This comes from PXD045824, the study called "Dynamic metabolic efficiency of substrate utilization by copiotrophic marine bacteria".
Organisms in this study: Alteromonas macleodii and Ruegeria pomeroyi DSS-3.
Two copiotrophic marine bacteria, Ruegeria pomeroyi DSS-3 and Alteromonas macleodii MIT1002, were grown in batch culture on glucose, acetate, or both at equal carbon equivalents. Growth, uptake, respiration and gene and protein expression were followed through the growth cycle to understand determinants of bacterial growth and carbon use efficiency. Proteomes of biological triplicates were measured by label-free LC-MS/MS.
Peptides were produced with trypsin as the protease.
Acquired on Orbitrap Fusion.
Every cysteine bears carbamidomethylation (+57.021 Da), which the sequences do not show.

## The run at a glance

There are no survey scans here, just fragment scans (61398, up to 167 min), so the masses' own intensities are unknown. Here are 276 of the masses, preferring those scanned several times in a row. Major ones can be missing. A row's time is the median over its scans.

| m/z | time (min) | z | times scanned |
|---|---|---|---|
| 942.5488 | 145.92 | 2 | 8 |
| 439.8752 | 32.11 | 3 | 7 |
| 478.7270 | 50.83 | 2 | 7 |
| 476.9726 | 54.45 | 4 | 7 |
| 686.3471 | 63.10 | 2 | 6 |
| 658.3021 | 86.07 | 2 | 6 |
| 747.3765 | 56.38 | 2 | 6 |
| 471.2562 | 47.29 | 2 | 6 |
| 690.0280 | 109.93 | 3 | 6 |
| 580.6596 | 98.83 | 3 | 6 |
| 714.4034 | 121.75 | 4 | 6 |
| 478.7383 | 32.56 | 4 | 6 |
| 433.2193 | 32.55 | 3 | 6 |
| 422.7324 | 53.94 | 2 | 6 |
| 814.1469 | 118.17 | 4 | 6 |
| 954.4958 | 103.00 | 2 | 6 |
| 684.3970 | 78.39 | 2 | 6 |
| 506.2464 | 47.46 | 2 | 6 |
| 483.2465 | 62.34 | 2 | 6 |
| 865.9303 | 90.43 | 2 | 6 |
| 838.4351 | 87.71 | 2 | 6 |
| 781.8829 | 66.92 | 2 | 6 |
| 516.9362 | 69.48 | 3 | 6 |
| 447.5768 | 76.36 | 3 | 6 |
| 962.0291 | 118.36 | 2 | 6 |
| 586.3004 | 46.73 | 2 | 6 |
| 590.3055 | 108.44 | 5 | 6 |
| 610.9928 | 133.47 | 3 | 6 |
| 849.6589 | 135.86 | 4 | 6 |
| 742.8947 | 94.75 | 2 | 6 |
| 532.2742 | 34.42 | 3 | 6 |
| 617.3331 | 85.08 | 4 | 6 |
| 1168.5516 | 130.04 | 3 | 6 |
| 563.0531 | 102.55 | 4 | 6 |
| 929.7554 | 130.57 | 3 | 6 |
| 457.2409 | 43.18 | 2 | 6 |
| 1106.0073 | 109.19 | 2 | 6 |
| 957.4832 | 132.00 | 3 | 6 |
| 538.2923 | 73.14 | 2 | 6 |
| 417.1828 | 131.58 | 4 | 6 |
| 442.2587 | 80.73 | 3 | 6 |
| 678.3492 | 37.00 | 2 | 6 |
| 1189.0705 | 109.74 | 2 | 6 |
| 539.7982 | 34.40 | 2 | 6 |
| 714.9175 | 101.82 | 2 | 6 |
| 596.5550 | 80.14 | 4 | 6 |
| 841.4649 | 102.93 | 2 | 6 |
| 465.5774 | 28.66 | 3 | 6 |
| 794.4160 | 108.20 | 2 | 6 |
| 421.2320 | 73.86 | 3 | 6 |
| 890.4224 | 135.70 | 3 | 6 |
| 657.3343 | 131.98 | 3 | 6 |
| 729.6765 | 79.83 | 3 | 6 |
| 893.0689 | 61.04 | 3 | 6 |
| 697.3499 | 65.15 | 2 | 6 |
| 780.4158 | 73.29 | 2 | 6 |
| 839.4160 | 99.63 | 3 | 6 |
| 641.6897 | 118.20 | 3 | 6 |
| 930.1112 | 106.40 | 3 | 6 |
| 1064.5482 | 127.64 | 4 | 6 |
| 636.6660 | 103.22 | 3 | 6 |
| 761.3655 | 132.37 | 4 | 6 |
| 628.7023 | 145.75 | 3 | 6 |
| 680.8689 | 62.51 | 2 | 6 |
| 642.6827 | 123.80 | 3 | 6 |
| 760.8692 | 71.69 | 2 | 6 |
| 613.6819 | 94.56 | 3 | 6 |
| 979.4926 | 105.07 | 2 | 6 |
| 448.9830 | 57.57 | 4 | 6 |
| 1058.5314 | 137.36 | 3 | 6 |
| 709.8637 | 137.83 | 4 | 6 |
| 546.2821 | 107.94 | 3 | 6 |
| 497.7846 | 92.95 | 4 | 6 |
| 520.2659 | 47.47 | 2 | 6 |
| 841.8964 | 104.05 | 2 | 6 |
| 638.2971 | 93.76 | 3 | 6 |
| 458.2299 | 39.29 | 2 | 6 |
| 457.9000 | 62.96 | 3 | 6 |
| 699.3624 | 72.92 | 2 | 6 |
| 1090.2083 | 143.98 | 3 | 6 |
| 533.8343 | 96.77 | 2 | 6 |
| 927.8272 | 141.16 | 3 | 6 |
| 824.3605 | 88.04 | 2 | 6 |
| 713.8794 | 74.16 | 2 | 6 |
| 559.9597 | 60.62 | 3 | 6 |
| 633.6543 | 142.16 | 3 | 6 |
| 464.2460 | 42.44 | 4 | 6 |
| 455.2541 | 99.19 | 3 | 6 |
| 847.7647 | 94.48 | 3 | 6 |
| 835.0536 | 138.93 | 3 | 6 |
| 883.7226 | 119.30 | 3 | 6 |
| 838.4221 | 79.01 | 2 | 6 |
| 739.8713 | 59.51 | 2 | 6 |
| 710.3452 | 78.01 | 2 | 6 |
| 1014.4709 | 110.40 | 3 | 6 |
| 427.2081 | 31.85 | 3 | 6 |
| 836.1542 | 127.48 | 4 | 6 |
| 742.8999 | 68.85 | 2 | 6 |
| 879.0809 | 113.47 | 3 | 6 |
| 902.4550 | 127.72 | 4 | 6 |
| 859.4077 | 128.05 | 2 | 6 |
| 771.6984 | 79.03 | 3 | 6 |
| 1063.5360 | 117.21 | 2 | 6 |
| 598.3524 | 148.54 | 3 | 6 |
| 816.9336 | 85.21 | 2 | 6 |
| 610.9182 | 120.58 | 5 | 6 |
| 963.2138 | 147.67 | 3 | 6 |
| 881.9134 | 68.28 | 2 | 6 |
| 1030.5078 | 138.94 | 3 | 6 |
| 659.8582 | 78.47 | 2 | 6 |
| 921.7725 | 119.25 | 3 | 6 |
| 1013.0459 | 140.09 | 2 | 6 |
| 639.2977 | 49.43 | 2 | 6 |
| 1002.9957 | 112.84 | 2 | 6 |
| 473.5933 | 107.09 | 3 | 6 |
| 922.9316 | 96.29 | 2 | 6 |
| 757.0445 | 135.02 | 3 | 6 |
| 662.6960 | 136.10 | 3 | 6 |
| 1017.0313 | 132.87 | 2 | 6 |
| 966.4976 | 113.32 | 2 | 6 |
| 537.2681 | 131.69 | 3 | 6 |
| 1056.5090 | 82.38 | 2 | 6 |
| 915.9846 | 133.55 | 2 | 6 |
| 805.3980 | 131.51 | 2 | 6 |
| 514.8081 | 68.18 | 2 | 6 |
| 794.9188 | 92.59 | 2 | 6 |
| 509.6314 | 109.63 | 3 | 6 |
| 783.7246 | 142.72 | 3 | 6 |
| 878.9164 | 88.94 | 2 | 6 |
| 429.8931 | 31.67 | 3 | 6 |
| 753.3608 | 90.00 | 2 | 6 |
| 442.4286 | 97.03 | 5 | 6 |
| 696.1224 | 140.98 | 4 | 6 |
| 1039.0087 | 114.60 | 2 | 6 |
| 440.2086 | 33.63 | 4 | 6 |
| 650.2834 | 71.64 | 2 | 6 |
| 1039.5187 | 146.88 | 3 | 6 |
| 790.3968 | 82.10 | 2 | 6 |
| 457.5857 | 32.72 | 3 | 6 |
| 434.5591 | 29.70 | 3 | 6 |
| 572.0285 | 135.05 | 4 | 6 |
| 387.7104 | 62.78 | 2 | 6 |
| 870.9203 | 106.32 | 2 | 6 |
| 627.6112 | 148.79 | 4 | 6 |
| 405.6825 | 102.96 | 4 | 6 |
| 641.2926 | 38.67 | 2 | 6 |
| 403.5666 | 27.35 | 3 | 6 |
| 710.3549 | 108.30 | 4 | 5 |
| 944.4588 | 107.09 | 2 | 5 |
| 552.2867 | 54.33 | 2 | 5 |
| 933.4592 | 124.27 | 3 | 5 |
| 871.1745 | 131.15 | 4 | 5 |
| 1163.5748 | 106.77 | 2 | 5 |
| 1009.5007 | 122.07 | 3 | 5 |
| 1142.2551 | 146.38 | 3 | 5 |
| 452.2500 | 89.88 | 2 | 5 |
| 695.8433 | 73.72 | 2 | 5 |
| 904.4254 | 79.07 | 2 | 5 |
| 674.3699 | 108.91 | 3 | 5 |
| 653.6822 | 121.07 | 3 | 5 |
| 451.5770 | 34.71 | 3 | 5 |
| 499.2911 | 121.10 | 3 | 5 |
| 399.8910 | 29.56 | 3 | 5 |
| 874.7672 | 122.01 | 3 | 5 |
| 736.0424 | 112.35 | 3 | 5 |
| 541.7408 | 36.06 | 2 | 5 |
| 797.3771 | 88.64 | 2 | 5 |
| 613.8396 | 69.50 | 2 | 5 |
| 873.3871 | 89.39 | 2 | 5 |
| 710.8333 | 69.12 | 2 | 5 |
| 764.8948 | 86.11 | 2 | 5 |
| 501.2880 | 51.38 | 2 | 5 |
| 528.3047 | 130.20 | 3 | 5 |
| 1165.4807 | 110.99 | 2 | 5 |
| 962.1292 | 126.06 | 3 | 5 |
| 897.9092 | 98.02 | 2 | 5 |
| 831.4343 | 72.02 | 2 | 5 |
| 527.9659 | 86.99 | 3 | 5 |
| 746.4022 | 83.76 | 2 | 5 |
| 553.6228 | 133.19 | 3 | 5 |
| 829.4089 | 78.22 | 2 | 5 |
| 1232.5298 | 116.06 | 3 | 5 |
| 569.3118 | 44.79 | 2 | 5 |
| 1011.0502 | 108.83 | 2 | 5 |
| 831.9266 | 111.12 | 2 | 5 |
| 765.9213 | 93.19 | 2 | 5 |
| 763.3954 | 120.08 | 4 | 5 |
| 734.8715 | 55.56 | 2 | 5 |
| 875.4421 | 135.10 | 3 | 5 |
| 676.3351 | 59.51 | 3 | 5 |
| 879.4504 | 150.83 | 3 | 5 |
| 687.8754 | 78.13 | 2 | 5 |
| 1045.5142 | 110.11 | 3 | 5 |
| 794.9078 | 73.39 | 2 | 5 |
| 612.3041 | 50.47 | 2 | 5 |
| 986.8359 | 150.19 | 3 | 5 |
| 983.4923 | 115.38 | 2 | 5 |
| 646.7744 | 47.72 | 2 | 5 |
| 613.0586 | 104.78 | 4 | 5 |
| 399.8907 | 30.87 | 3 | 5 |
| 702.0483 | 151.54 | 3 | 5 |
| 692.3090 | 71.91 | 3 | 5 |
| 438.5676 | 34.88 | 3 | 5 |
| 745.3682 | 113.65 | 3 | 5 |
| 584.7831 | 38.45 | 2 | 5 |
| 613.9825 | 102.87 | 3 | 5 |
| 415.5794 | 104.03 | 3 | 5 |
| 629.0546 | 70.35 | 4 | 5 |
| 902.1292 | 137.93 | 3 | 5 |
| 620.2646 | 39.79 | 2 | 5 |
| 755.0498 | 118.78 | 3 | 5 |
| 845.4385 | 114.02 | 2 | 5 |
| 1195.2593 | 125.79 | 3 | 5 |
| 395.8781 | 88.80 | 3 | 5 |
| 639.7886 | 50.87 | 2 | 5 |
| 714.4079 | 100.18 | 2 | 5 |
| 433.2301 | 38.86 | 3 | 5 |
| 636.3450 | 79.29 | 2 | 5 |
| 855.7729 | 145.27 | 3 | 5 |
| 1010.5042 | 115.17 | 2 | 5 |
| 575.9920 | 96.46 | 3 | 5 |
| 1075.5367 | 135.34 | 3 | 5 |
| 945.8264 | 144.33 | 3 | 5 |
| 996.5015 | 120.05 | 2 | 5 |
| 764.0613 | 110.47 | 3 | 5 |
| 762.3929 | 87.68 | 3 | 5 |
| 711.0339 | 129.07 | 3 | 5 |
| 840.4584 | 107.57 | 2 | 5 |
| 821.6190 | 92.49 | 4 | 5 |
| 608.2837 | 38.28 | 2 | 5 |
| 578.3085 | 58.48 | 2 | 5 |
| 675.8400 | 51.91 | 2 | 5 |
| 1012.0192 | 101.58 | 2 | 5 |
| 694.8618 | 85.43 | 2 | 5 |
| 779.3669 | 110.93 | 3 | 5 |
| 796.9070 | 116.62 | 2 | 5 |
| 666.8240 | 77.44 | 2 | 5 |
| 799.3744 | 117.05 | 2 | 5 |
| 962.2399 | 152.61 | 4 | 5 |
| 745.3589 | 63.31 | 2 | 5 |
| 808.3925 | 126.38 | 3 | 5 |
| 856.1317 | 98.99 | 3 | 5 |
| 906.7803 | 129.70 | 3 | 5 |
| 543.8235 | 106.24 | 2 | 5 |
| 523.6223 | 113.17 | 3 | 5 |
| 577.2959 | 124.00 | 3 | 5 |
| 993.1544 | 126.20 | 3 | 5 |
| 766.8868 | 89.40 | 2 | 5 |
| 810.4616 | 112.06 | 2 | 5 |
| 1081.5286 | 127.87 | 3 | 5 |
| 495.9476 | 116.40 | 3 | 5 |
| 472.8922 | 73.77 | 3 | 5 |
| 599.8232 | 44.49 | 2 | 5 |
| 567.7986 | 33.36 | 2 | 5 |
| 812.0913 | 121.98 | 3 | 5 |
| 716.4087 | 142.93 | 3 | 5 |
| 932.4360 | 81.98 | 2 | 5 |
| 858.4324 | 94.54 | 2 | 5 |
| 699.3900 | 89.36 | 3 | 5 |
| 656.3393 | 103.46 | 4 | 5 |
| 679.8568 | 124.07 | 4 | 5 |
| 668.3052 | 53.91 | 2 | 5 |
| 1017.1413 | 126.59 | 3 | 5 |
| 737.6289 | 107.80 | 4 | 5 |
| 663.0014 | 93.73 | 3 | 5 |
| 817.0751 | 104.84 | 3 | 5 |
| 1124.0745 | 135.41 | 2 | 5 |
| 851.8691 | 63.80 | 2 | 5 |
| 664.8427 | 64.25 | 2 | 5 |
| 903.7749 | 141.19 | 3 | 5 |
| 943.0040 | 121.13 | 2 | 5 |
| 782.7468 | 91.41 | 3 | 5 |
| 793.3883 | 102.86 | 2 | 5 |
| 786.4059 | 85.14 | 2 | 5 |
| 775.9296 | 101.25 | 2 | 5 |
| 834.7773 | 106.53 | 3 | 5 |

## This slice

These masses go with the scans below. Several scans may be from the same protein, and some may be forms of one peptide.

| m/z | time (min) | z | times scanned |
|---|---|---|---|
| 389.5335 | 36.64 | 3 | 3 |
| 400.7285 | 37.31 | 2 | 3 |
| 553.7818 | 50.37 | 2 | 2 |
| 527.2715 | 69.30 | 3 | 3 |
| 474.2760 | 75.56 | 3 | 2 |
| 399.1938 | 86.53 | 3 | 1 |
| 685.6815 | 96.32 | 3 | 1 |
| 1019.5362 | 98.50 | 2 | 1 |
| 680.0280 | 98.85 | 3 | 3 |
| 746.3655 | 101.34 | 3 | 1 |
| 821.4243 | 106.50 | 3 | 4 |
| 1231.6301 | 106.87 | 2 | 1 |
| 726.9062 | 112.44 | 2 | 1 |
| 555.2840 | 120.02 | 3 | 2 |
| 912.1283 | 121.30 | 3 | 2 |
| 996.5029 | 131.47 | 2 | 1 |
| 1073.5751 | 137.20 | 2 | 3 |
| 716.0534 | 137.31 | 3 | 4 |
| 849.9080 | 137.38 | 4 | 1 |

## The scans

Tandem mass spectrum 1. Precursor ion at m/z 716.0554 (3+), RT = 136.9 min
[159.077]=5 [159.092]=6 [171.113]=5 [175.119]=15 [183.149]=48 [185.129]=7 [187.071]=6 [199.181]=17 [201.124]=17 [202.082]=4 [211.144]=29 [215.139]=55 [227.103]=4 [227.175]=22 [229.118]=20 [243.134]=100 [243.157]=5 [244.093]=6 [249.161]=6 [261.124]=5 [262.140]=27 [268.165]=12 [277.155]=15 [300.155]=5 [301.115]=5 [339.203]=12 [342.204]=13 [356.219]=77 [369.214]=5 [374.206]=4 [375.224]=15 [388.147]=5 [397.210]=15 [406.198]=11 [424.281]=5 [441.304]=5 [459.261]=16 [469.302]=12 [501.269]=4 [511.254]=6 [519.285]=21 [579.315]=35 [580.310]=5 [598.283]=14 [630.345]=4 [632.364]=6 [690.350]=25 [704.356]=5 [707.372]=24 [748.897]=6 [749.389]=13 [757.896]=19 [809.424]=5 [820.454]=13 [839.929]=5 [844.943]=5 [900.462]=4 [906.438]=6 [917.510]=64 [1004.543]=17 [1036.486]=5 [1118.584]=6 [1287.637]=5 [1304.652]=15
Peaks accounted for: b2 243.134 | b3 356.219 | y8 917.510 | a2 215.139 | internal PL-CO 183.149 | y5 579.315 | internal PL 211.144 | y2 262.140 | y6-NH3 690.350 | y6 707.372 | internal LL 227.175 | internal ELLY 519.285 | internal LD 229.118 | y14++ 757.896 | y9 1004.543 | internal LD-CO 201.124 | internal LL-CO 199.181 | y8++ 459.261 | y12 1304.652 | internal LY 277.155 | y3 375.224 | internal PLGE 397.210 | internal PLGENS 598.283 | y7 820.454 | y14-NH3++ 749.389 | internal PIQ 339.203 | b4 469.302 | internal PLG 268.165 | internal LY-CO 249.161 | internal GE 187.071 | internal EN 244.093 | y10 1118.584 | y14-H2O++ 748.897 | internal PLGEN 511.254 | b5 632.364 | internal GE-CO 159.077 | internal GENS 388.147 | internal LG 171.113 | internal YP 261.124 | internal LGE 300.155 | a4 441.304 | internal GEN 301.115 | internal NS 202.082 | internal LYP 374.206
Suggested sequence: IELLYPLGENSPIQGFLDK
P(correct): 0.99
Source protein: methylmalonyl-CoA epimerase (SPO0932, Q5LUX0)

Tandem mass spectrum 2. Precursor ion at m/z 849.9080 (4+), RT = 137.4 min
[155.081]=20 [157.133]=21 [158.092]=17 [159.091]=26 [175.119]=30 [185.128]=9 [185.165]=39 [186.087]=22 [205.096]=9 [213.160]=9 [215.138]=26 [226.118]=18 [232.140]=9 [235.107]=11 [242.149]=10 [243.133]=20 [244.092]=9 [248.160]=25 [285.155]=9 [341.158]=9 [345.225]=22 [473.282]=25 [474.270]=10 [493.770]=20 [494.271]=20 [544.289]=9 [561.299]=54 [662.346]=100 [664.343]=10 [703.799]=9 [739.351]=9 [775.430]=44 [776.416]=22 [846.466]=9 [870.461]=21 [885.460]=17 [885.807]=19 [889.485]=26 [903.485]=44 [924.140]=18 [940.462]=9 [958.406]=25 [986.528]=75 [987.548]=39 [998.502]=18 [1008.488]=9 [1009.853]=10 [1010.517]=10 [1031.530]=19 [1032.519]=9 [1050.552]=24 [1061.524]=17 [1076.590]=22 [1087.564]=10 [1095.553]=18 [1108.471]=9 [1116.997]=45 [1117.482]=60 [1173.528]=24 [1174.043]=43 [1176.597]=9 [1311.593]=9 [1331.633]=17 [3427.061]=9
Peaks accounted for: none
Suggested sequence: no reliable match
Part of the spectrum fits: NASHQDTGFFTEALSERDPELFGAITSELGR (4+, m/z 849.66): y1 175.119 | b2 186.087 | y2 232.140 | y3 345.225 | y4 474.270 | y5 561.299 | y6 662.346 | y7 775.430 | y8 846.466 | y9 903.485 | b9 958.406 | y10 1050.552

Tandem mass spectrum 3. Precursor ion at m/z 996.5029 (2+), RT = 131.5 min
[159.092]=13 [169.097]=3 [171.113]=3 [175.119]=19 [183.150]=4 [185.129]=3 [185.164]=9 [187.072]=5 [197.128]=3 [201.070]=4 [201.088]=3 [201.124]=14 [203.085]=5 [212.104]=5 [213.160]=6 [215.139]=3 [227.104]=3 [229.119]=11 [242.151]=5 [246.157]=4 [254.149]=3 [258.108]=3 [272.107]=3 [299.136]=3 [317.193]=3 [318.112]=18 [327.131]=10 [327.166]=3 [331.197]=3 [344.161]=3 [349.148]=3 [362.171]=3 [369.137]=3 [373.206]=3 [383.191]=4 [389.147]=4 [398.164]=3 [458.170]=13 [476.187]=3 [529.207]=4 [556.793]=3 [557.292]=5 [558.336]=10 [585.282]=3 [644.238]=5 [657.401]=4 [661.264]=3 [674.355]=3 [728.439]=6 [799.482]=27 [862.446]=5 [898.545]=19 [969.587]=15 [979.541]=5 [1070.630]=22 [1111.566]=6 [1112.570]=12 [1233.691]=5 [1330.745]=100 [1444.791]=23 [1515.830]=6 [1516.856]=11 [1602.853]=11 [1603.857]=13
Peaks accounted for: none
Suggested sequence: unassigned
Part of the spectrum fits: MADASANPYTAVAAVLQAAR (2+, m/z 996.00): y1 175.119 | b2 203.085 | y2 246.157 | y3 317.193 | b3 318.112 | b4 389.147 | y5 558.336 | y6 657.401 | b7 661.264 | y7 728.439 | y8 799.482 | y9 898.545 | y10 969.587 | y11 1070.630 | y12 1233.691 | y13 1330.745 | y14 1444.791 | y15 1515.830 | y16 1602.853

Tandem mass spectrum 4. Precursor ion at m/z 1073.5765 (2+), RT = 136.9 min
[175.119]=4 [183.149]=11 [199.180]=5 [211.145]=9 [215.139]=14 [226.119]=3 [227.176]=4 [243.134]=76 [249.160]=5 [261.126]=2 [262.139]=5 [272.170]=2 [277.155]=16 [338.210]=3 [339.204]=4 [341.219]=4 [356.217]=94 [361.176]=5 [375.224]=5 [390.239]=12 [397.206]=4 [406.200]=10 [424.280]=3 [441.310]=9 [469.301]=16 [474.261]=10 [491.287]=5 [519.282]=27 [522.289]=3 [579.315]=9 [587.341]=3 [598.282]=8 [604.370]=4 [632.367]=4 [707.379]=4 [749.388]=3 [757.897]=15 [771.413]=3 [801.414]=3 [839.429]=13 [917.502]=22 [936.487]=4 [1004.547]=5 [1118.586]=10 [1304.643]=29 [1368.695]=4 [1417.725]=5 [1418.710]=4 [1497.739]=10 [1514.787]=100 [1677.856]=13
Same neutral mass as scan 1, in a different charge state and at about the same time. Recurring here: scan 1's y3, y5, y6, y8, y9, y10, y12 and y14++.
Peaks accounted for: y14 1514.787 | b3 356.217 | b2 243.134 | y12 1304.643 | internal ELLY 519.282 | y8 917.502 | internal LY 277.155 | b4 469.301 | y14++ 757.897 | a2 215.139 | y15 1677.856 | y15++ 839.429 | internal LLY 390.239 | internal PL-CO 183.149 | y10 1118.586 | y14-NH3 1497.739 | a4 441.310 | y5 579.315 | internal PL 211.145 | internal PLGENS 598.282 | internal LY-CO 249.160 | y9 1004.547 | y2 262.139 | y3 375.224 | y13 1417.725 | internal LL-CO 199.180 | y6 707.379 | a5 604.370 | internal LL 227.176 | internal PIQ 339.204 | b5 632.367 | internal PLGE 397.206 | b3-H2O 338.210 | y4 522.289 | y14-NH3++ 749.388 | internal YP 261.126
Suggested sequence: IELLYPLGENSPIQGFLDK
P(correct): 0.99
Source protein: methylmalonyl-CoA epimerase (SPO0932, Q5LUX0)

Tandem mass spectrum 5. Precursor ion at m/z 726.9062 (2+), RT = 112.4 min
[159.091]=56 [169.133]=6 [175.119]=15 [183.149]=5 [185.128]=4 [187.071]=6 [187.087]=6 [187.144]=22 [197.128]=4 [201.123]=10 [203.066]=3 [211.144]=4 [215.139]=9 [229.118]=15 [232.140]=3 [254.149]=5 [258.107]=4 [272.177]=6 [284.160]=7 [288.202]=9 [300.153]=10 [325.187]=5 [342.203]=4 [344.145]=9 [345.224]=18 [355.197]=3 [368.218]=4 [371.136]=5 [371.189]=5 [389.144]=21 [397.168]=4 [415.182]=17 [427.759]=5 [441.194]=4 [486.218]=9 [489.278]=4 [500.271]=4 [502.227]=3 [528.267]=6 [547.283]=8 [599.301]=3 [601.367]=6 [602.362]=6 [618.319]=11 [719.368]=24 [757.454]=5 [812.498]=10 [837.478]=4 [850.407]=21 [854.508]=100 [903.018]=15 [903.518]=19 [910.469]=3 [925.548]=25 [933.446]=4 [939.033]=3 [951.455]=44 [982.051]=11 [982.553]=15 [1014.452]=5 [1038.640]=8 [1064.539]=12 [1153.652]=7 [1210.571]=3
Peaks accounted for: y8 854.508 | y9 925.548 | b4 415.182 | y1 175.119 | b3 300.153 | internal DLD 344.145 | y2 288.202 | y10 1038.640 | y11 1153.652 | b2 187.071 | b5 528.267 | y5 601.367 | internal APGV 325.187 | y8++ 427.759 | internal PGV 254.149 | y7 757.454 | a5 500.271 | b4-H2O 397.168 | y8-NH3 837.478 | internal LDL 342.203 | b6 599.301
Suggested sequence: ADLDLAPGVALELR
P(correct): 0.99
Source protein: DUF2125 domain-containing protein (SPO3174, Q5LNM9)
Probably mixed in: SDWLTMTASDLGR (2+, m/z 726.84): b2 203.066 | y2 232.140 | y3 345.224 | b3 389.144 | b4 502.227 | y5 547.283 | y6 618.319 | y7 719.368 | y8 850.407 | y9 951.455 | y10 1064.539

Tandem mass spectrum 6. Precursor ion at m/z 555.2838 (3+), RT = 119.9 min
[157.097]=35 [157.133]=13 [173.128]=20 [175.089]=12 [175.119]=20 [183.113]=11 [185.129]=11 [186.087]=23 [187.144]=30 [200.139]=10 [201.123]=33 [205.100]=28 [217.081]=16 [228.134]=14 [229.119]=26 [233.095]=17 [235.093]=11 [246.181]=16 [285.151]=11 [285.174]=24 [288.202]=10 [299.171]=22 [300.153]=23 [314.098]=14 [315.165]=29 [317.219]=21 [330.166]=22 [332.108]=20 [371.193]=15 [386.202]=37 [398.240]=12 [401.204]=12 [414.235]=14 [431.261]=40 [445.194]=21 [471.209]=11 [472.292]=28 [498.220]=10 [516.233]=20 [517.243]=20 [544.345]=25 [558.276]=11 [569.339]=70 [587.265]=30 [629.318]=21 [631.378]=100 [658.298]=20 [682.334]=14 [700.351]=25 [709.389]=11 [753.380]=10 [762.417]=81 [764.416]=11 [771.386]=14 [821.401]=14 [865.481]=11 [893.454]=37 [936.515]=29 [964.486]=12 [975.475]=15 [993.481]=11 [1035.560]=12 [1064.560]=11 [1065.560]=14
Peaks accounted for: y6 631.378 | y7 762.417 | y4 431.261 | internal SINA 386.202 | y8 893.454 | a2 201.123 | internal SIN 315.165 | b2 229.119 | y5 544.345 | b7 700.351 | internal DLA 300.153 | internal INA 299.171 | b3 330.166 | b6 629.318 | b4 445.194 | y3 317.219 | internal DTD 332.108 | y2 246.181 | internal DLAA 371.193 | internal DTD-H2O 314.098 | y4-NH3 414.235 | b7-H2O 682.334 | b8 771.386 | internal INAV 398.240 | internal TDLA 401.204 | b5 558.276 | b8-H2O 753.380
Suggested sequence: LDTDLAAAMMSINAVK
P(correct): 0.99
Source protein: Chorismate synthase (aroC, Q5LX60)

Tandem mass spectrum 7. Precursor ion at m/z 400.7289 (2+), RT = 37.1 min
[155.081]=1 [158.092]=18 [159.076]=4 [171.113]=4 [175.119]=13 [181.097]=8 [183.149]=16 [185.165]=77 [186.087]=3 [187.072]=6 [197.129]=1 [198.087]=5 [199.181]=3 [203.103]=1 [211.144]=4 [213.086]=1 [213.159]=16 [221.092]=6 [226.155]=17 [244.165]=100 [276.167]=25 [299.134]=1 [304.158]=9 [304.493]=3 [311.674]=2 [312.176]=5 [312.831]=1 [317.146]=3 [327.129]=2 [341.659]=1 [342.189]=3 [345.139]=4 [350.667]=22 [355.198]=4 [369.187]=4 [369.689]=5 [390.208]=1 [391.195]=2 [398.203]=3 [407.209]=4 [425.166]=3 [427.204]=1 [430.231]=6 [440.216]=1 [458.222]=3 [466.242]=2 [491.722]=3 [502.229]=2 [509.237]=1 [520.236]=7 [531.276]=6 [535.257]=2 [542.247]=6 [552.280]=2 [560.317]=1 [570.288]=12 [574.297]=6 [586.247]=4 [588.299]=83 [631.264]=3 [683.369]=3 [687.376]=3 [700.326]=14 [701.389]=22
Peaks accounted for: y2 244.165 | y6 588.299 | a2 185.165 | y7 701.389 | y2-H2O 226.155 | b2 213.159 | y6-H2O 570.288 | y4 430.231 | internal GE 187.072 | y5 531.276 | internal GT 159.076 | internal GTGE 345.139 | internal LG 171.113 | y3-H2O 355.198 | y7-H2O++ 342.189 | y7-H2O 683.369
Suggested sequence: VLGTGEPK
P(correct): 0.99
Source protein: methylmalonyl-CoA epimerase (SPO0932, Q5LUX0)

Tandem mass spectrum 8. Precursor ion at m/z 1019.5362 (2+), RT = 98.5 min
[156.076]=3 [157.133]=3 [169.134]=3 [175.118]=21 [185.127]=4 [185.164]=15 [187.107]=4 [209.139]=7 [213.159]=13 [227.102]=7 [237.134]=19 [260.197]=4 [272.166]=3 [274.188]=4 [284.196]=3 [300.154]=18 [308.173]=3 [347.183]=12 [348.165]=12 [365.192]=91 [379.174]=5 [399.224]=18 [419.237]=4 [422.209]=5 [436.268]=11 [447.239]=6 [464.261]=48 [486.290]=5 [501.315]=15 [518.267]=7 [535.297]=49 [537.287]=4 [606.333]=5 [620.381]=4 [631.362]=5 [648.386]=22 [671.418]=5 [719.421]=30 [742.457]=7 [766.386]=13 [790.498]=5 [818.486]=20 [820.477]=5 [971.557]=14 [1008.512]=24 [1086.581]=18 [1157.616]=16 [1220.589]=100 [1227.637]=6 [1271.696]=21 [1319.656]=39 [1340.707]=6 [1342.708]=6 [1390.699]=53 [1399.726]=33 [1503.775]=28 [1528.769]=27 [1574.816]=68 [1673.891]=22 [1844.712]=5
Peaks accounted for: y11 1220.589 | b3 365.192 | y15 1574.816 | y13 1390.699 | b5 535.297 | b4 464.261 | y12 1319.656 | b7 719.421 | y14 1503.775 | y9 1008.512 | b6 648.386 | y16 1673.891 | y1 175.118 | b8 818.486 | internal HV 237.134 | y7 766.386 | b3-NH3 348.165 | b3-H2O 347.183 | a4 436.268 | internal HV-CO 209.139 | b5-NH3 518.267 | b4-NH3 447.239 | b6-NH3 631.362 | a8 790.498 | internal AI 185.127 | internal HVA 308.173 | internal AI-CO 157.133
Suggested sequence: LNHVAIAVPDLEAASAQYR
P(correct): 0.98
Source protein: methylmalonyl-CoA epimerase (SPO0932, Q5LUX0)
Probably mixed in: VLADLEGANADQTAGINIVR (2+, m/z 1020.53): b2 213.159 | y2 274.188 | b3 284.196 | b4 399.224 | y4 501.315 | y6 671.418 | y7 742.457 | y9 971.557 | y13 1342.708 | y14 1399.726 | y15 1528.769

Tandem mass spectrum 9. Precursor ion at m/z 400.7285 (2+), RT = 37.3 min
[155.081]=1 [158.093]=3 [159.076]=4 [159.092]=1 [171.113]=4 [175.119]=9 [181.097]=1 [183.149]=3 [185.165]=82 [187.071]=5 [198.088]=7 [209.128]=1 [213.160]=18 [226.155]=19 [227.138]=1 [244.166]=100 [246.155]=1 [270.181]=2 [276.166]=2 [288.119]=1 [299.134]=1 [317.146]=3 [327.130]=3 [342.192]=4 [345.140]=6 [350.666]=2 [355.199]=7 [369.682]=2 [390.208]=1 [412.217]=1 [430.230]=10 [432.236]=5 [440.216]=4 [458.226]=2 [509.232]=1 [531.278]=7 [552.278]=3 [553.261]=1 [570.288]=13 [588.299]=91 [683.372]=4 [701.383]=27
The same precursor as scan 7 and at about the same time. The peaks in common include scan 7's b2, y2, y4, y5, y6 and y7.
Peaks accounted for: y2 244.166 | y6 588.299 | a2 185.165 | y7 701.383 | y2-H2O 226.155 | b2 213.160 | y6-H2O 570.288 | y4 430.230 | y3-H2O 355.199 | y5 531.278 | internal GTGE 345.140 | internal GE 187.071 | y7-H2O++ 342.192 | y7-H2O 683.372 | internal GT 159.076 | internal LG 171.113 | b3 270.181 | internal TGE 288.119 | y2-NH3 227.138 | y4-H2O 412.217
Suggested sequence: VLGTGEPK
P(correct): 0.99
Source protein: methylmalonyl-CoA epimerase (SPO0932, Q5LUX0)

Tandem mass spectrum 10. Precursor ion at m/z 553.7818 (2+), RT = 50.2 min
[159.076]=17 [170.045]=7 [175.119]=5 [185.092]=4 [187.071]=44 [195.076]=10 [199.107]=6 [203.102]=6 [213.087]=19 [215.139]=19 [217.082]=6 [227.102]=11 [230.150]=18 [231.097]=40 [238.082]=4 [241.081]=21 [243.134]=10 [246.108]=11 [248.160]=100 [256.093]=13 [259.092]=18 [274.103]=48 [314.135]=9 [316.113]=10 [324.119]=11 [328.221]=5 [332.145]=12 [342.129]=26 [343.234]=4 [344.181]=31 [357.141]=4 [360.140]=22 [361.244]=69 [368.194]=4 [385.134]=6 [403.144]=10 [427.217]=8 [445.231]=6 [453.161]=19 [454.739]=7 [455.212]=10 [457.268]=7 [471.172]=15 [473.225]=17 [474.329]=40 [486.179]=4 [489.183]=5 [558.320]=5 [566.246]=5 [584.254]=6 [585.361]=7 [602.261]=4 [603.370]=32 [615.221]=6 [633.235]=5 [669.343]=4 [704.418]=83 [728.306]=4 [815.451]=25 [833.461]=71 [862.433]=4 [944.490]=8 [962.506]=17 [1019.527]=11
Peaks accounted for: y2 248.160 | y6 704.418 | y7 833.461 | y3 361.244 | b3 274.103 | internal GE 187.071 | y4 474.329 | internal ET 231.097 | y5 603.370 | internal TEI 344.181 | internal EET-H2O 342.129 | y7-H2O 815.451 | internal EET 360.140 | internal EE-H2O 241.081 | internal ET-H2O 213.087 | internal IT 215.139 | y2-H2O 230.150 | internal EE 259.092 | internal ETEI 473.225 | internal GE-CO 159.076 | y8 962.506 | b3-H2O 256.093 | a3 246.108 | y9 1019.527 | internal EI 243.134 | internal GEE 316.113 | b4 403.144 | y8-H2O 944.490 | internal TEII 457.268 | y5-H2O 585.361 | b4-H2O 385.134 | b6-H2O 615.221 | internal ET-CO 203.102 | internal EETE 489.183 | b6 633.235 | internal IIT 328.221 | b7-H2O 728.306 | b5-H2O 486.179 | y3-H2O 343.234
Suggested sequence: SGEETEIITK
P(correct): 0.99
Source protein: Chorismate synthase (aroC, Q5LX60)

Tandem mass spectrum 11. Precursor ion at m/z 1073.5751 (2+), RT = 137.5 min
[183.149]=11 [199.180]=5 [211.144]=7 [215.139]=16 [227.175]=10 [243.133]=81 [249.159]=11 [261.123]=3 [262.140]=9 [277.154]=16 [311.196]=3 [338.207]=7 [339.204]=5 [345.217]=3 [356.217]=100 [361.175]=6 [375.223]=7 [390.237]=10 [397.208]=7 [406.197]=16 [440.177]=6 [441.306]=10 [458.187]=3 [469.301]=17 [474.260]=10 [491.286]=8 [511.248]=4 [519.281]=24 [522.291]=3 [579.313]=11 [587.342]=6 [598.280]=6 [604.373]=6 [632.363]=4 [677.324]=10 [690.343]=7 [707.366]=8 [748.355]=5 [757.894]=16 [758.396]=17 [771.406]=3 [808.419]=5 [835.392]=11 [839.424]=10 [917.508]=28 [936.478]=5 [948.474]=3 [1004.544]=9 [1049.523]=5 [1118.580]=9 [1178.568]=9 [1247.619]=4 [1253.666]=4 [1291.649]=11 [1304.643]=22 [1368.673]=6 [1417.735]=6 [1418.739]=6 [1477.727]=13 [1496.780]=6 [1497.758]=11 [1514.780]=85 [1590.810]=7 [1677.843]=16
The same precursor as scan 4. Shared peaks include that scan's y9, y10, y12, y13, y14, y14++, y15 and y15++.
Peaks accounted for: b3 356.217 | y14 1514.780 | b2 243.133 | y8 917.508 | internal ELLY 519.281 | y12 1304.643 | y14++ isotope 758.396 | b4 469.301 | internal LY 277.154 | a2 215.139 | y15 1677.843 | y14++ 757.894 | y5 579.313 | internal PL-CO 183.149 | internal LY-CO 249.159 | y14-NH3 1497.758 | internal LL 227.175 | a4 441.306 | internal LLY 390.237 | y15++ 839.424 | y9 1004.544 | y2 262.140 | y10 1118.580 | y6 707.366 | b3-H2O 338.207 | y6-NH3 690.343 | y3 375.223 | internal PL 211.144 | internal PLGE 397.208 | y13 isotope 1418.739 | y14-H2O 1496.780 | internal PLGENS 598.280 | a5 604.373 | y13 1417.735 | internal PIQ 339.204 | internal LL-CO 199.180 | internal PLGEN 511.248 | y11 1247.619 | b5 632.363 | y4 522.291 | internal YP 261.123
Suggested sequence: IELLYPLGENSPIQGFLDK
P(correct): 0.99
Source protein: methylmalonyl-CoA epimerase (SPO0932, Q5LUX0)

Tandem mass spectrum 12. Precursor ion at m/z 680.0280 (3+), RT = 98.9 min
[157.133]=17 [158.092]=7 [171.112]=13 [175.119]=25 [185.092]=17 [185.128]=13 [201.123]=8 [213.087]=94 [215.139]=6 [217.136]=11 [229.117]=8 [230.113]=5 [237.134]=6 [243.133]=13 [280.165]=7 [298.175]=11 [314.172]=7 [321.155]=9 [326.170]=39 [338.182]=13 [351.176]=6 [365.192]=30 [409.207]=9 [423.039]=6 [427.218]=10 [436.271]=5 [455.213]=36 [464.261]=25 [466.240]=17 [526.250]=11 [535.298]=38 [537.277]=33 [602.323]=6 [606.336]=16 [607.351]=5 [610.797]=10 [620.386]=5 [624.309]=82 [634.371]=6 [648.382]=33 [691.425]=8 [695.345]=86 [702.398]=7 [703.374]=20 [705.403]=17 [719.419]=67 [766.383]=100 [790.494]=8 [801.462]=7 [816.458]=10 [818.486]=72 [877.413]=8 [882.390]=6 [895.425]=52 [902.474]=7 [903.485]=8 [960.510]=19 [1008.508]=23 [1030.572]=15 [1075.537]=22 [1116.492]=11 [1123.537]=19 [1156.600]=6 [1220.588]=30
Same neutral mass as scan 8, at another charge and at about the same time. Shared peaks include that scan's b5, b6, b7, b8, y1, y7, y9 and y11.
Peaks accounted for: y7 766.383 | internal PD 213.087 | y6 695.345 | y5 624.309 | b8 818.486 | b7 719.419 | y8 895.425 | internal PDL 326.170 | b5 535.298 | internal PDLE 455.213 | b6 648.382 | y4 537.277 | b3 365.192 | y11 1220.588 | b4 464.261 | y1 175.119 | y9 1008.508 | y10 1123.537 | internal AI-CO 157.133 | y3 466.240 | internal PD-CO 185.092 | b10 1030.572 | internal LE 243.133 | internal AI 185.128 | internal VA 171.112 | y2 338.182 | internal PDLEA 526.250 | y11++ 610.797 | y2-NH3 321.155 | y8-H2O 877.413 | internal DL 229.117 | a8 790.494 | a7 691.425 | internal DL-CO 201.123 | internal LEA 314.172 | y1-NH3 158.092 | b7-NH3 702.398 | b8-NH3 801.462 | internal LE-CO 215.139 | internal NHV 351.176 | internal HV 237.134 | internal AAS 230.113 | a6 620.386
Suggested sequence: LNHVAIAVPDLEAASAQYR
P(correct): 0.99
Source protein: methylmalonyl-CoA epimerase (SPO0932, Q5LUX0)

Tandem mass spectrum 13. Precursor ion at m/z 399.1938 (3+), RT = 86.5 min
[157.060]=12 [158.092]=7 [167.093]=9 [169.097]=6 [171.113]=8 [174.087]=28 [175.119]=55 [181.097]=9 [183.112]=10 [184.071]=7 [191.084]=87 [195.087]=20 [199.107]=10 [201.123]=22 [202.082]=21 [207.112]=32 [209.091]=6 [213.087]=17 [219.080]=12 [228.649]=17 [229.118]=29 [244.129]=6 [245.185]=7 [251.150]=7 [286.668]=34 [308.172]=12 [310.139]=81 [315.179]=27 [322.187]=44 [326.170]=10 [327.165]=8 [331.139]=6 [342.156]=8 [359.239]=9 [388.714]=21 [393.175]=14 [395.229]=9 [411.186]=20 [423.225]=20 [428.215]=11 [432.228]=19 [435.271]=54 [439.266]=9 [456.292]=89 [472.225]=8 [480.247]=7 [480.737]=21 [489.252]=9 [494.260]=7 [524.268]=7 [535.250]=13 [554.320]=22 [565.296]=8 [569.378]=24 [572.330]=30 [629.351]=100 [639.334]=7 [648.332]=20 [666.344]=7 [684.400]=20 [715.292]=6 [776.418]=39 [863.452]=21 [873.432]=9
Peaks accounted for: y5 629.351 | a2 191.084 | y1 175.119 | y3 435.271 | y2 322.187 | y6 776.418 | y4++ 286.668 | y4 572.330 | internal NS-CO 174.087 | y5++ 315.179 | y4-H2O 554.320 | internal NS 202.082 | y7 863.452 | y6++ 388.714 | y8-NH3++ 480.737 | internal GH 195.087 | y7-H2O++ 423.225 | y7++ 432.228 | internal GHL 308.172 | b2 219.080 | y8++ 489.252 | internal GH-CO 167.093 | internal FGH 342.156 | internal HL 251.150 | internal NS-H2O 184.071 | y1-NH3 158.092 | y8-H2O++ 480.247
Suggested sequence: SMNSFGHLFR
P(correct): 0.99
Source protein: Chorismate synthase (aroC, Q5LX60)
Probably mixed in: LDLPALR (2+, m/z 399.25): b2 229.118 | y3 359.239 | y4 456.292 | y5 569.378 | y6 684.400

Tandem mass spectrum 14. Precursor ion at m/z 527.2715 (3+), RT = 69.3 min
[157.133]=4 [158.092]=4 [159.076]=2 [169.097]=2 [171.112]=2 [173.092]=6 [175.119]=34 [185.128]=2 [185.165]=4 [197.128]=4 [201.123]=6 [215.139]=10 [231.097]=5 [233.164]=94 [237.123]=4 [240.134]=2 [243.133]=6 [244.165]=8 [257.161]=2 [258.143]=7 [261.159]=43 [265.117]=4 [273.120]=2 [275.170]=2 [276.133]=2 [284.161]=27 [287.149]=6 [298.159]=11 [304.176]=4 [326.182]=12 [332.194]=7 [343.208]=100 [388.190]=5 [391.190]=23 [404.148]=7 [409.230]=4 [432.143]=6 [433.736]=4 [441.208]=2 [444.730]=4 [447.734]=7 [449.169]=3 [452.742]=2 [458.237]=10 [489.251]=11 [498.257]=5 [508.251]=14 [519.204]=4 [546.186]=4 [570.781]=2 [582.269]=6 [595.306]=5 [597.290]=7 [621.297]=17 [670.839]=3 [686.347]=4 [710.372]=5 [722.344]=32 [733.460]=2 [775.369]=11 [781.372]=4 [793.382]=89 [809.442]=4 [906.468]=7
Peaks accounted for: b7++ 391.190 | b5++ 298.159 | b9-H2O++ 489.251 | y2-NH3 258.143 | b8++ 447.734 | b2-NH3 287.149 | b9++ 498.257 | b5 595.306 | b7 781.372 | y5 686.347 | b2 304.176 | b10-H2O++ 570.781 | y2-H2O 257.161 | y2 275.170
Suggested sequence: FRPGHADITYFQK
P(correct): 0.90
Source protein: Chorismate synthase (aroC, Q5LX60)

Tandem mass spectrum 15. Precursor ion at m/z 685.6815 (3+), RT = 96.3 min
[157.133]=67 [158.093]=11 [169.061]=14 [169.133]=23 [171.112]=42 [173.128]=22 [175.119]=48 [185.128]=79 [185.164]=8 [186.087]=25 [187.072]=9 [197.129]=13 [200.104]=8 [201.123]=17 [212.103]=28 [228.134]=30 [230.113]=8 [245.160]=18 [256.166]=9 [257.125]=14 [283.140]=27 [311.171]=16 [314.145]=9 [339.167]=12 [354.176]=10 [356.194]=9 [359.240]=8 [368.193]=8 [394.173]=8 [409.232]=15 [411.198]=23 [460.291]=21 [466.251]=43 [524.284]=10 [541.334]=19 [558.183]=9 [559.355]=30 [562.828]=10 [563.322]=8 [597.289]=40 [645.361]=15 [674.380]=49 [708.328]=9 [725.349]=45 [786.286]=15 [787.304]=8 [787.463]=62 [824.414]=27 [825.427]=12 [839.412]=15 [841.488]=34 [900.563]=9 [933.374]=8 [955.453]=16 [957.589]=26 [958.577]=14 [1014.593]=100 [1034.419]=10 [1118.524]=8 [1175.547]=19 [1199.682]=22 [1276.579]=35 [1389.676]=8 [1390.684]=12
Peaks accounted for: b2 185.128 | a2 157.133 | y1 175.119 | y6 725.349 | y4 466.251 | y5 597.289 | y11 1276.579 | y7 824.414 | internal APN 283.140 | internal PNAQ 411.198 | y10 1175.547 | y8 955.453 | y3 409.232 | y12 isotope 1390.684 | y1-NH3 158.093 | internal APNA 354.176 | internal PNAQI 524.284 | y6-NH3 708.328 | b3 256.166 | internal NAQ 314.145 | y9 1118.524 | y12 1389.676
Suggested sequence: ALAPNAQITGYMVQMGPHR
P(correct): 0.99
Source protein: Chorismate synthase (aroC, Q5LX60)

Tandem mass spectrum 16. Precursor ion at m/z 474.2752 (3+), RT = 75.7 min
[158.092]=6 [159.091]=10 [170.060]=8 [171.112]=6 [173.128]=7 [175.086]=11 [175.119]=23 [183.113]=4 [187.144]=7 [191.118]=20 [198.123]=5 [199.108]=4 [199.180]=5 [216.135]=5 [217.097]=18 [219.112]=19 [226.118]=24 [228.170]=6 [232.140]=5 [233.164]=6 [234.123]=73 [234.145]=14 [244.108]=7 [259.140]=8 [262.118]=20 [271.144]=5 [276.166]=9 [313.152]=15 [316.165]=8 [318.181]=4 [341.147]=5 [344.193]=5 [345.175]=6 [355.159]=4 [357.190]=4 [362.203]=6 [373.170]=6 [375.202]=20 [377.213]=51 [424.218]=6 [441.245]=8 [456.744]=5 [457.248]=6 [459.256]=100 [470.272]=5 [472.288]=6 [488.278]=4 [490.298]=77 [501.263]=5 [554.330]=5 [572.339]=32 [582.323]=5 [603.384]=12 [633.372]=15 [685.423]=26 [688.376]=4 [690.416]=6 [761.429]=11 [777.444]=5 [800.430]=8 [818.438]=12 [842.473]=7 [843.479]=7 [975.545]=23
Peaks accounted for: y4 490.298 | y3 377.213 | y1 175.119 | y9 975.545 | a2 191.118 | b2 219.112 | y5 603.384 | b8 818.438 | y2 276.166 | b8-H2O 800.430 | y2-NH3 259.140 | y6 690.416 | y4-H2O 472.288 | y1-NH3 158.092 | internal PTSS 373.170 | y7 777.444 | y9++ 488.278 | b3 318.181
Suggested sequence: FAVKPTSSILTTR
P(correct): 0.99
Source protein: Chorismate synthase (aroC, Q5LX60)
Probably mixed in: NFLLPQSK (2+, m/z 473.77): y2 234.145 | b2 262.118 | y3 362.203 | b3 375.202 | y4 459.256 | y5 572.339 | y6 685.423

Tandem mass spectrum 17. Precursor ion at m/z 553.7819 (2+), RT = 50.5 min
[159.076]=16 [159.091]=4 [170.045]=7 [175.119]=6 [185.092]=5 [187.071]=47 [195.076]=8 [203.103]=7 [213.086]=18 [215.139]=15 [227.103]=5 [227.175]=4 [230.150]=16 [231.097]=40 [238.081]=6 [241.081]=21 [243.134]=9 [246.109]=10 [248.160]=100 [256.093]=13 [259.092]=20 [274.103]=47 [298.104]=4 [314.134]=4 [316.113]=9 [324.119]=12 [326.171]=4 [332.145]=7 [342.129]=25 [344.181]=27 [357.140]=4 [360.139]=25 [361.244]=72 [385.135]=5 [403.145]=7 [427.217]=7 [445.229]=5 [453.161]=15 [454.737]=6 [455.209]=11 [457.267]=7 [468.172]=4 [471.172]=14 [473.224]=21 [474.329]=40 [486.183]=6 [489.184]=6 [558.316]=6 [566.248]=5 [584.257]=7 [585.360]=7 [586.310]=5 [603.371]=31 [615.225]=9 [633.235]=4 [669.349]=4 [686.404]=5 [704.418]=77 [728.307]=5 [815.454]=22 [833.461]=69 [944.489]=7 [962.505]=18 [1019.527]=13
Same precursor as scan 10 and at about the same time. Recurring here: scan 10's y2, y3, y4, y5, y6, y7, y8 and y9.
Peaks accounted for: y2 248.160 | y6 704.418 | y3 361.244 | y7 833.461 | b3 274.103 | internal GE 187.071 | internal ET 231.097 | y4 474.329 | y5 603.371 | internal TEI 344.181 | internal EET-H2O 342.129 | internal EET 360.139 | y7-H2O 815.454 | internal ETEI 473.224 | internal EE-H2O 241.081 | internal EE 259.092 | y8 962.505 | internal ET-H2O 213.086 | internal GE-CO 159.076 | y2-H2O 230.150 | internal IT 215.139 | y9 1019.527 | b3-H2O 256.093 | a3 246.109 | internal EI 243.134 | b6-H2O 615.225 | internal GEE 316.113 | y8-H2O 944.489 | b4 403.145 | internal TEII 457.267 | internal ET-CO 203.103 | y5-H2O 585.360 | internal EETE 489.184 | b5-H2O 486.183 | y6-H2O 686.404 | b4-H2O 385.135 | b7-H2O 728.307 | internal II 227.175 | internal GEE-H2O 298.104 | internal TEI-H2O 326.171 | b6 633.235
Suggested sequence: SGEETEIITK
P(correct): 0.99
Source protein: Chorismate synthase (aroC, Q5LX60)

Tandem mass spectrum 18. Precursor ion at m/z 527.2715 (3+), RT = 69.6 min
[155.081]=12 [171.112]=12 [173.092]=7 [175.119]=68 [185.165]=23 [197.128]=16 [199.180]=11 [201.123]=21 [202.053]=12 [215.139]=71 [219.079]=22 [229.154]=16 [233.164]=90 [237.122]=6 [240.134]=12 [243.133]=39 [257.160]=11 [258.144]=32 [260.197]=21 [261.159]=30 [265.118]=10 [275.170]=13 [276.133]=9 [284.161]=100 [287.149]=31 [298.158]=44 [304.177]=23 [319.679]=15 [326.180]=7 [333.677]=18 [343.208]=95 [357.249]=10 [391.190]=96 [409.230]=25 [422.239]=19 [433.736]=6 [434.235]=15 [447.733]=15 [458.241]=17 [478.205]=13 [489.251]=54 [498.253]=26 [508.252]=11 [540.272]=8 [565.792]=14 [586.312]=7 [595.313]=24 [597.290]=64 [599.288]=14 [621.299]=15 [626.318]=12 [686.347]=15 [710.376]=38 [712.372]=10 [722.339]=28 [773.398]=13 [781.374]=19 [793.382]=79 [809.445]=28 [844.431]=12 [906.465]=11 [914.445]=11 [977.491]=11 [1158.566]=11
The same precursor as scan 14 and at about the same time. Recurring here: scan 14's b5, b5++, b7, b7++, b8++, b9++, y2 and y5.
Peaks accounted for: b7++ 391.190 | b9-H2O++ 489.251 | b5++ 298.158 | y2-NH3 258.144 | b2-NH3 287.149 | b9++ 498.253 | b5 595.313 | b2 304.177 | y3 422.239 | b7 781.374 | b6++ 333.677 | b8++ 447.733 | y5 686.347 | internal PGHAD 478.205 | y2 275.170 | y2-H2O 257.160 | b10 1158.566 | b9-H2O 977.491
Suggested sequence: FRPGHADITYFQK
P(correct): 0.99
Source protein: Chorismate synthase (aroC, Q5LX60)

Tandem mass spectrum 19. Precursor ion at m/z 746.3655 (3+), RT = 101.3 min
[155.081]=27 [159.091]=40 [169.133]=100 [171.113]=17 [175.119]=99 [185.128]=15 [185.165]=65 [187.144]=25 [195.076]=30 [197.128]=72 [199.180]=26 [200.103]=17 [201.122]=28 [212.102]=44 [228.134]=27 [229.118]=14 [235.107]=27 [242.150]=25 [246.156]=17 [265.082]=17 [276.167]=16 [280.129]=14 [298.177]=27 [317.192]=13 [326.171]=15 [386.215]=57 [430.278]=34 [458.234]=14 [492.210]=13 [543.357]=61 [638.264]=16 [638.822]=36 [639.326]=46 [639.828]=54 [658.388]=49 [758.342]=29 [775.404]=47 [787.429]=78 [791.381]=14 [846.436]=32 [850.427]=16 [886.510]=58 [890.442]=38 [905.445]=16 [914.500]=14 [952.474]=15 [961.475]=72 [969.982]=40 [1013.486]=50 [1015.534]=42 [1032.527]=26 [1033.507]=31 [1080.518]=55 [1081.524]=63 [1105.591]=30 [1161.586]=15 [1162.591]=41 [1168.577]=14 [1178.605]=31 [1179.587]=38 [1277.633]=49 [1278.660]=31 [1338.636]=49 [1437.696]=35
Peaks accounted for: y1 175.119 | y7 787.429 | y17-NH3++ 961.475 | y5 543.357 | y8 886.510 | y18++ 1013.486 | y6 658.388 | y11 1338.636 | b2 212.102 | y9 1015.534 | y17++ 969.982 | y12 1437.696 | y4 430.278 | y10 1178.605 | b2-NH3 195.076 | internal GGI 228.134 | y2 246.156 | y10-NH3 1161.586 | y3 317.192
Suggested sequence: NPSGGIHHVCYEVEDIIAAR
P(correct): 0.99
Source protein: methylmalonyl-CoA epimerase (SPO0932, Q5LUX0)

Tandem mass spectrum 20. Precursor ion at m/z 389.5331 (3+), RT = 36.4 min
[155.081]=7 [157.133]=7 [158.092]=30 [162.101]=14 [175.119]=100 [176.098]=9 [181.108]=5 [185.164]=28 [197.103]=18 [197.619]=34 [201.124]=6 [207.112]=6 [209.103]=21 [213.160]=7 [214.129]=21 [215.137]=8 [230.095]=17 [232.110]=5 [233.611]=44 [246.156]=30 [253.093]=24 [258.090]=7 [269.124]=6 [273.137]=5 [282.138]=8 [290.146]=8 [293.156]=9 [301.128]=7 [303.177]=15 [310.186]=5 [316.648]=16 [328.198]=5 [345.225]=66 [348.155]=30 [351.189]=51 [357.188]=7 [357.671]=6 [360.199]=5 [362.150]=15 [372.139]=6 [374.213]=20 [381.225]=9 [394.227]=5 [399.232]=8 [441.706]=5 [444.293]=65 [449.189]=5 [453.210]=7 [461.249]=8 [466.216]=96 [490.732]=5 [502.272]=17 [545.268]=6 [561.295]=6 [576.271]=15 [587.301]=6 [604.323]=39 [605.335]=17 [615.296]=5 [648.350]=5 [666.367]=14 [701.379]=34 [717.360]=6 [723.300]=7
Peaks accounted for: y1 175.119 | b4 466.216 | y3 345.225 | y4 444.293 | b3 351.189 | b4++ 233.611 | y5 604.323 | y6 701.379 | y1-NH3 158.092 | internal HD 253.093 | b2 214.129 | b2-NH3 197.103 | internal PC-CO 230.095 | b6++ 362.150 | b3++ 176.098 | b5++ 282.138 | internal PC 258.090 | b6 723.300 | y5-NH3 587.301 | y3-NH3 328.198 | b4-NH3 449.189
Suggested sequence: GRHDPCVGIR
P(correct): 0.99
Source protein: Chorismate synthase (aroC, Q5LX60)

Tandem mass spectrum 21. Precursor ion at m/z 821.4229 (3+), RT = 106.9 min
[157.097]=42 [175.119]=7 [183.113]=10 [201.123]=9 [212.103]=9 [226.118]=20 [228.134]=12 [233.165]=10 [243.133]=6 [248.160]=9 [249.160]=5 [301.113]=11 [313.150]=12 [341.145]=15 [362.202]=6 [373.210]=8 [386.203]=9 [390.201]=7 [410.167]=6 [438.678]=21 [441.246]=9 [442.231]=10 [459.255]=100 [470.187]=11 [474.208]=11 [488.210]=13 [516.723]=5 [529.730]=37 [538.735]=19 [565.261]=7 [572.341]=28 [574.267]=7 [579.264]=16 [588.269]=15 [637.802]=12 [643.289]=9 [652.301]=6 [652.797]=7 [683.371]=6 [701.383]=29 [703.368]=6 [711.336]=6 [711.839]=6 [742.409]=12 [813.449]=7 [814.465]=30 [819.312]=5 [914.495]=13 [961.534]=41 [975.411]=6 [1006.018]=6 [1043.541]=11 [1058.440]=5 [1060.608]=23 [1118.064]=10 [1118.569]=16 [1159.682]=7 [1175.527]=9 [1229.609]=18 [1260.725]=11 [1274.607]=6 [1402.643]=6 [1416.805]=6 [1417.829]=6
Peaks accounted for: y4 459.255 | b2 157.097 | y8 961.534 | y7 814.465 | y6 701.383 | y5 572.341 | y9 1060.608 | internal PQ 226.118 | y20++ isotope 1118.569 | internal PQD 341.145 | internal PNT 313.150 | b3 228.134 | internal PQDE 470.187 | y11 1260.725 | y4-NH3 442.231 | y20++ 1118.064 | internal VT-H2O 183.113 | y2 248.160 | y4-H2O 441.246 | internal VT 201.123 | internal PN 212.103 | b13-H2O++ 643.289 | b13++ isotope 652.797 | y10 1159.682 | internal FIE 390.201 | y6-H2O 683.371 | b13++ 652.301 | y13 1416.805 | internal IE 243.133 | b14 1402.643 | y3 362.202
Suggested sequence: VGAPQDEPDHGVTVVFIELPNTK
P(correct): 0.99
Source protein: methylmalonyl-CoA epimerase (SPO0932, Q5LUX0)

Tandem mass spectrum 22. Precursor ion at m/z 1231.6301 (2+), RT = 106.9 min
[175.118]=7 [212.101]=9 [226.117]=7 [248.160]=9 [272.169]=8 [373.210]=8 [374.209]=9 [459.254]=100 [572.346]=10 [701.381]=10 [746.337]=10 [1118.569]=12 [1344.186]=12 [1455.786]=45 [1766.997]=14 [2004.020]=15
Same neutral mass as scan 21, in a different charge state and at about the same time. The peaks in common include scan 21's y2, y4, y5 and y6.
Peaks accounted for: y4 459.254 | b19 2004.020 | y5 572.346 | y6 701.381 | y2 248.160 | internal PN 212.101 | internal PQ 226.117
Suggested sequence: VGAPQDEPDHGVTVVFIELPNTK
P(correct): 0.60
Source protein: methylmalonyl-CoA epimerase (SPO0932, Q5LUX0), if the peptide is right

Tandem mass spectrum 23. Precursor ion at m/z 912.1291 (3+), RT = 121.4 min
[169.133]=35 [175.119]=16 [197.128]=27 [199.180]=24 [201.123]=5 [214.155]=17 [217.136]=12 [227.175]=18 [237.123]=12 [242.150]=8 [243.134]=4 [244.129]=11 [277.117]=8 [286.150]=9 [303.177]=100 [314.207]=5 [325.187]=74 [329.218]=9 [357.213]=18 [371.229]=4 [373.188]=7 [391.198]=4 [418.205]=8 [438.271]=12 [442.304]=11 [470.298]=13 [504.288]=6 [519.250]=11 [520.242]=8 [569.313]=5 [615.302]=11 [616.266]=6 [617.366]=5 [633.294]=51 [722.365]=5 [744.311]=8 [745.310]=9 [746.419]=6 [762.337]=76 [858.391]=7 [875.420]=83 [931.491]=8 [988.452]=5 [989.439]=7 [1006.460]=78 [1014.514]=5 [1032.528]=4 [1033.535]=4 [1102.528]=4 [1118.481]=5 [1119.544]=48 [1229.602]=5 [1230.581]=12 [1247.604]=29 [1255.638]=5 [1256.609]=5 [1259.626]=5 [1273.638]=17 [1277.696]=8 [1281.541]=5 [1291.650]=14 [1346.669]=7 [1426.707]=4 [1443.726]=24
Peaks accounted for: y2 303.177 | y7 875.420 | y8 1006.460 | y6 762.337 | internal PVQ 325.187 | y5 633.294 | y9 1119.544 | internal PV-CO 169.133 | y10 1247.604 | internal PV 197.128 | y12 1443.726 | a2 199.180 | b2 227.175 | internal LSGV 357.213 | b13-H2O 1273.638 | internal QL-CO 214.155 | y1 175.119 | b13 1291.650 | b5 470.298 | internal PVQL 438.271 | y10-NH3 1230.581 | y4 519.250 | internal SGV 244.129 | y10-H2O++ 615.302 | a5 442.304 | y2-NH3 286.150 | y6-NH3 745.310 | internal QL 242.150 | b9 931.491 | y3 418.205 | internal FE 277.117 | y7-NH3 858.391 | y11 1346.669 | internal QLM 373.188 | y8-NH3 989.439 | y5-NH3 616.266 | internal PVQLM 569.313 | y8-H2O 988.452 | b6 617.366 | b3 314.207 | y10-H2O 1229.602 | internal LS 201.123 | y12++ 722.365 | internal SGVF 391.198 | b10 isotope 1033.535 | b10 1032.528 | y12-NH3 1426.707 | b4 371.229 | y9-NH3 1102.528 | internal IE 243.134
Suggested sequence: ILSGVFEGQTTGTPVQLMIENTDQR
P(correct): 0.99
Source protein: Chorismate synthase (aroC, Q5LX60)

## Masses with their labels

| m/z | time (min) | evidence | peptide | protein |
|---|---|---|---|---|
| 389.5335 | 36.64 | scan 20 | GRHDPCVGIR | aroC |
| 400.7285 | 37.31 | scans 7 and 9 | VLGTGEPK | methylmalonyl-CoA epimerase (Q5LUX0) |
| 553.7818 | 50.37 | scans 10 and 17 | SGEETEIITK | aroC |
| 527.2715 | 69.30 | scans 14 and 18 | FRPGHADITYFQK | aroC |
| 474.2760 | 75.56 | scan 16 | FAVKPTSSILTTR | aroC |
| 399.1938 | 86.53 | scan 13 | SMNSFGHLFR | aroC |
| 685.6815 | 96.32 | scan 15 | ALAPNAQITGYMVQMGPHR | aroC |
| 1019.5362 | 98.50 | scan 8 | LNHVAIAVPDLEAASAQYR | methylmalonyl-CoA epimerase (Q5LUX0) |
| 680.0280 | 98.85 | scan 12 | LNHVAIAVPDLEAASAQYR | methylmalonyl-CoA epimerase (Q5LUX0) |
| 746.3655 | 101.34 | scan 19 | NPSGGIHHVCYEVEDIIAAR | methylmalonyl-CoA epimerase (Q5LUX0) |
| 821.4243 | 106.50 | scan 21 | VGAPQDEPDHGVTVVFIELPNTK | methylmalonyl-CoA epimerase (Q5LUX0) |
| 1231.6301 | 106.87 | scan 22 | VGAPQDEPDHGVTVVFIELPNTK (uncertain) | methylmalonyl-CoA epimerase (Q5LUX0), if the peptide is right |
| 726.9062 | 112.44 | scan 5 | ADLDLAPGVALELR | DUF2125 domain-containing protein (Q5LNM9) |
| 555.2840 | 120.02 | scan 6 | LDTDLAAAMMSINAVK | aroC |
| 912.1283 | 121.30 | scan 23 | ILSGVFEGQTTGTPVQLMIENTDQR | aroC |
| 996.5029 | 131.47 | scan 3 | unknown | - |
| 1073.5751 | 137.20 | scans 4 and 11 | IELLYPLGENSPIQGFLDK | methylmalonyl-CoA epimerase (Q5LUX0) |
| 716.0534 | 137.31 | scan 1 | IELLYPLGENSPIQGFLDK | methylmalonyl-CoA epimerase (Q5LUX0) |
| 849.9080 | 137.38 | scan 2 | unknown | - |

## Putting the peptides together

- Scans 1, 4, 7, 8, 9, 11, 12, 19 and 21: 5 peptides of methylmalonyl-CoA epimerase (SPO0932, Q5LUX0). These scans cover residues 7-25, 32-93 and 103-110 of its 136 residues. Scan 22 may belong here too.
- Scans 6, 10, 13, 14, 15, 16, 17, 18, 20 and 23: 8 peptides of Chorismate synthase (aroC, Q5LX60). These scans cover residues 2-11, 67-91, 102-114, 147-165, 229-244, 297-309 and 315-334 of its 366 residues.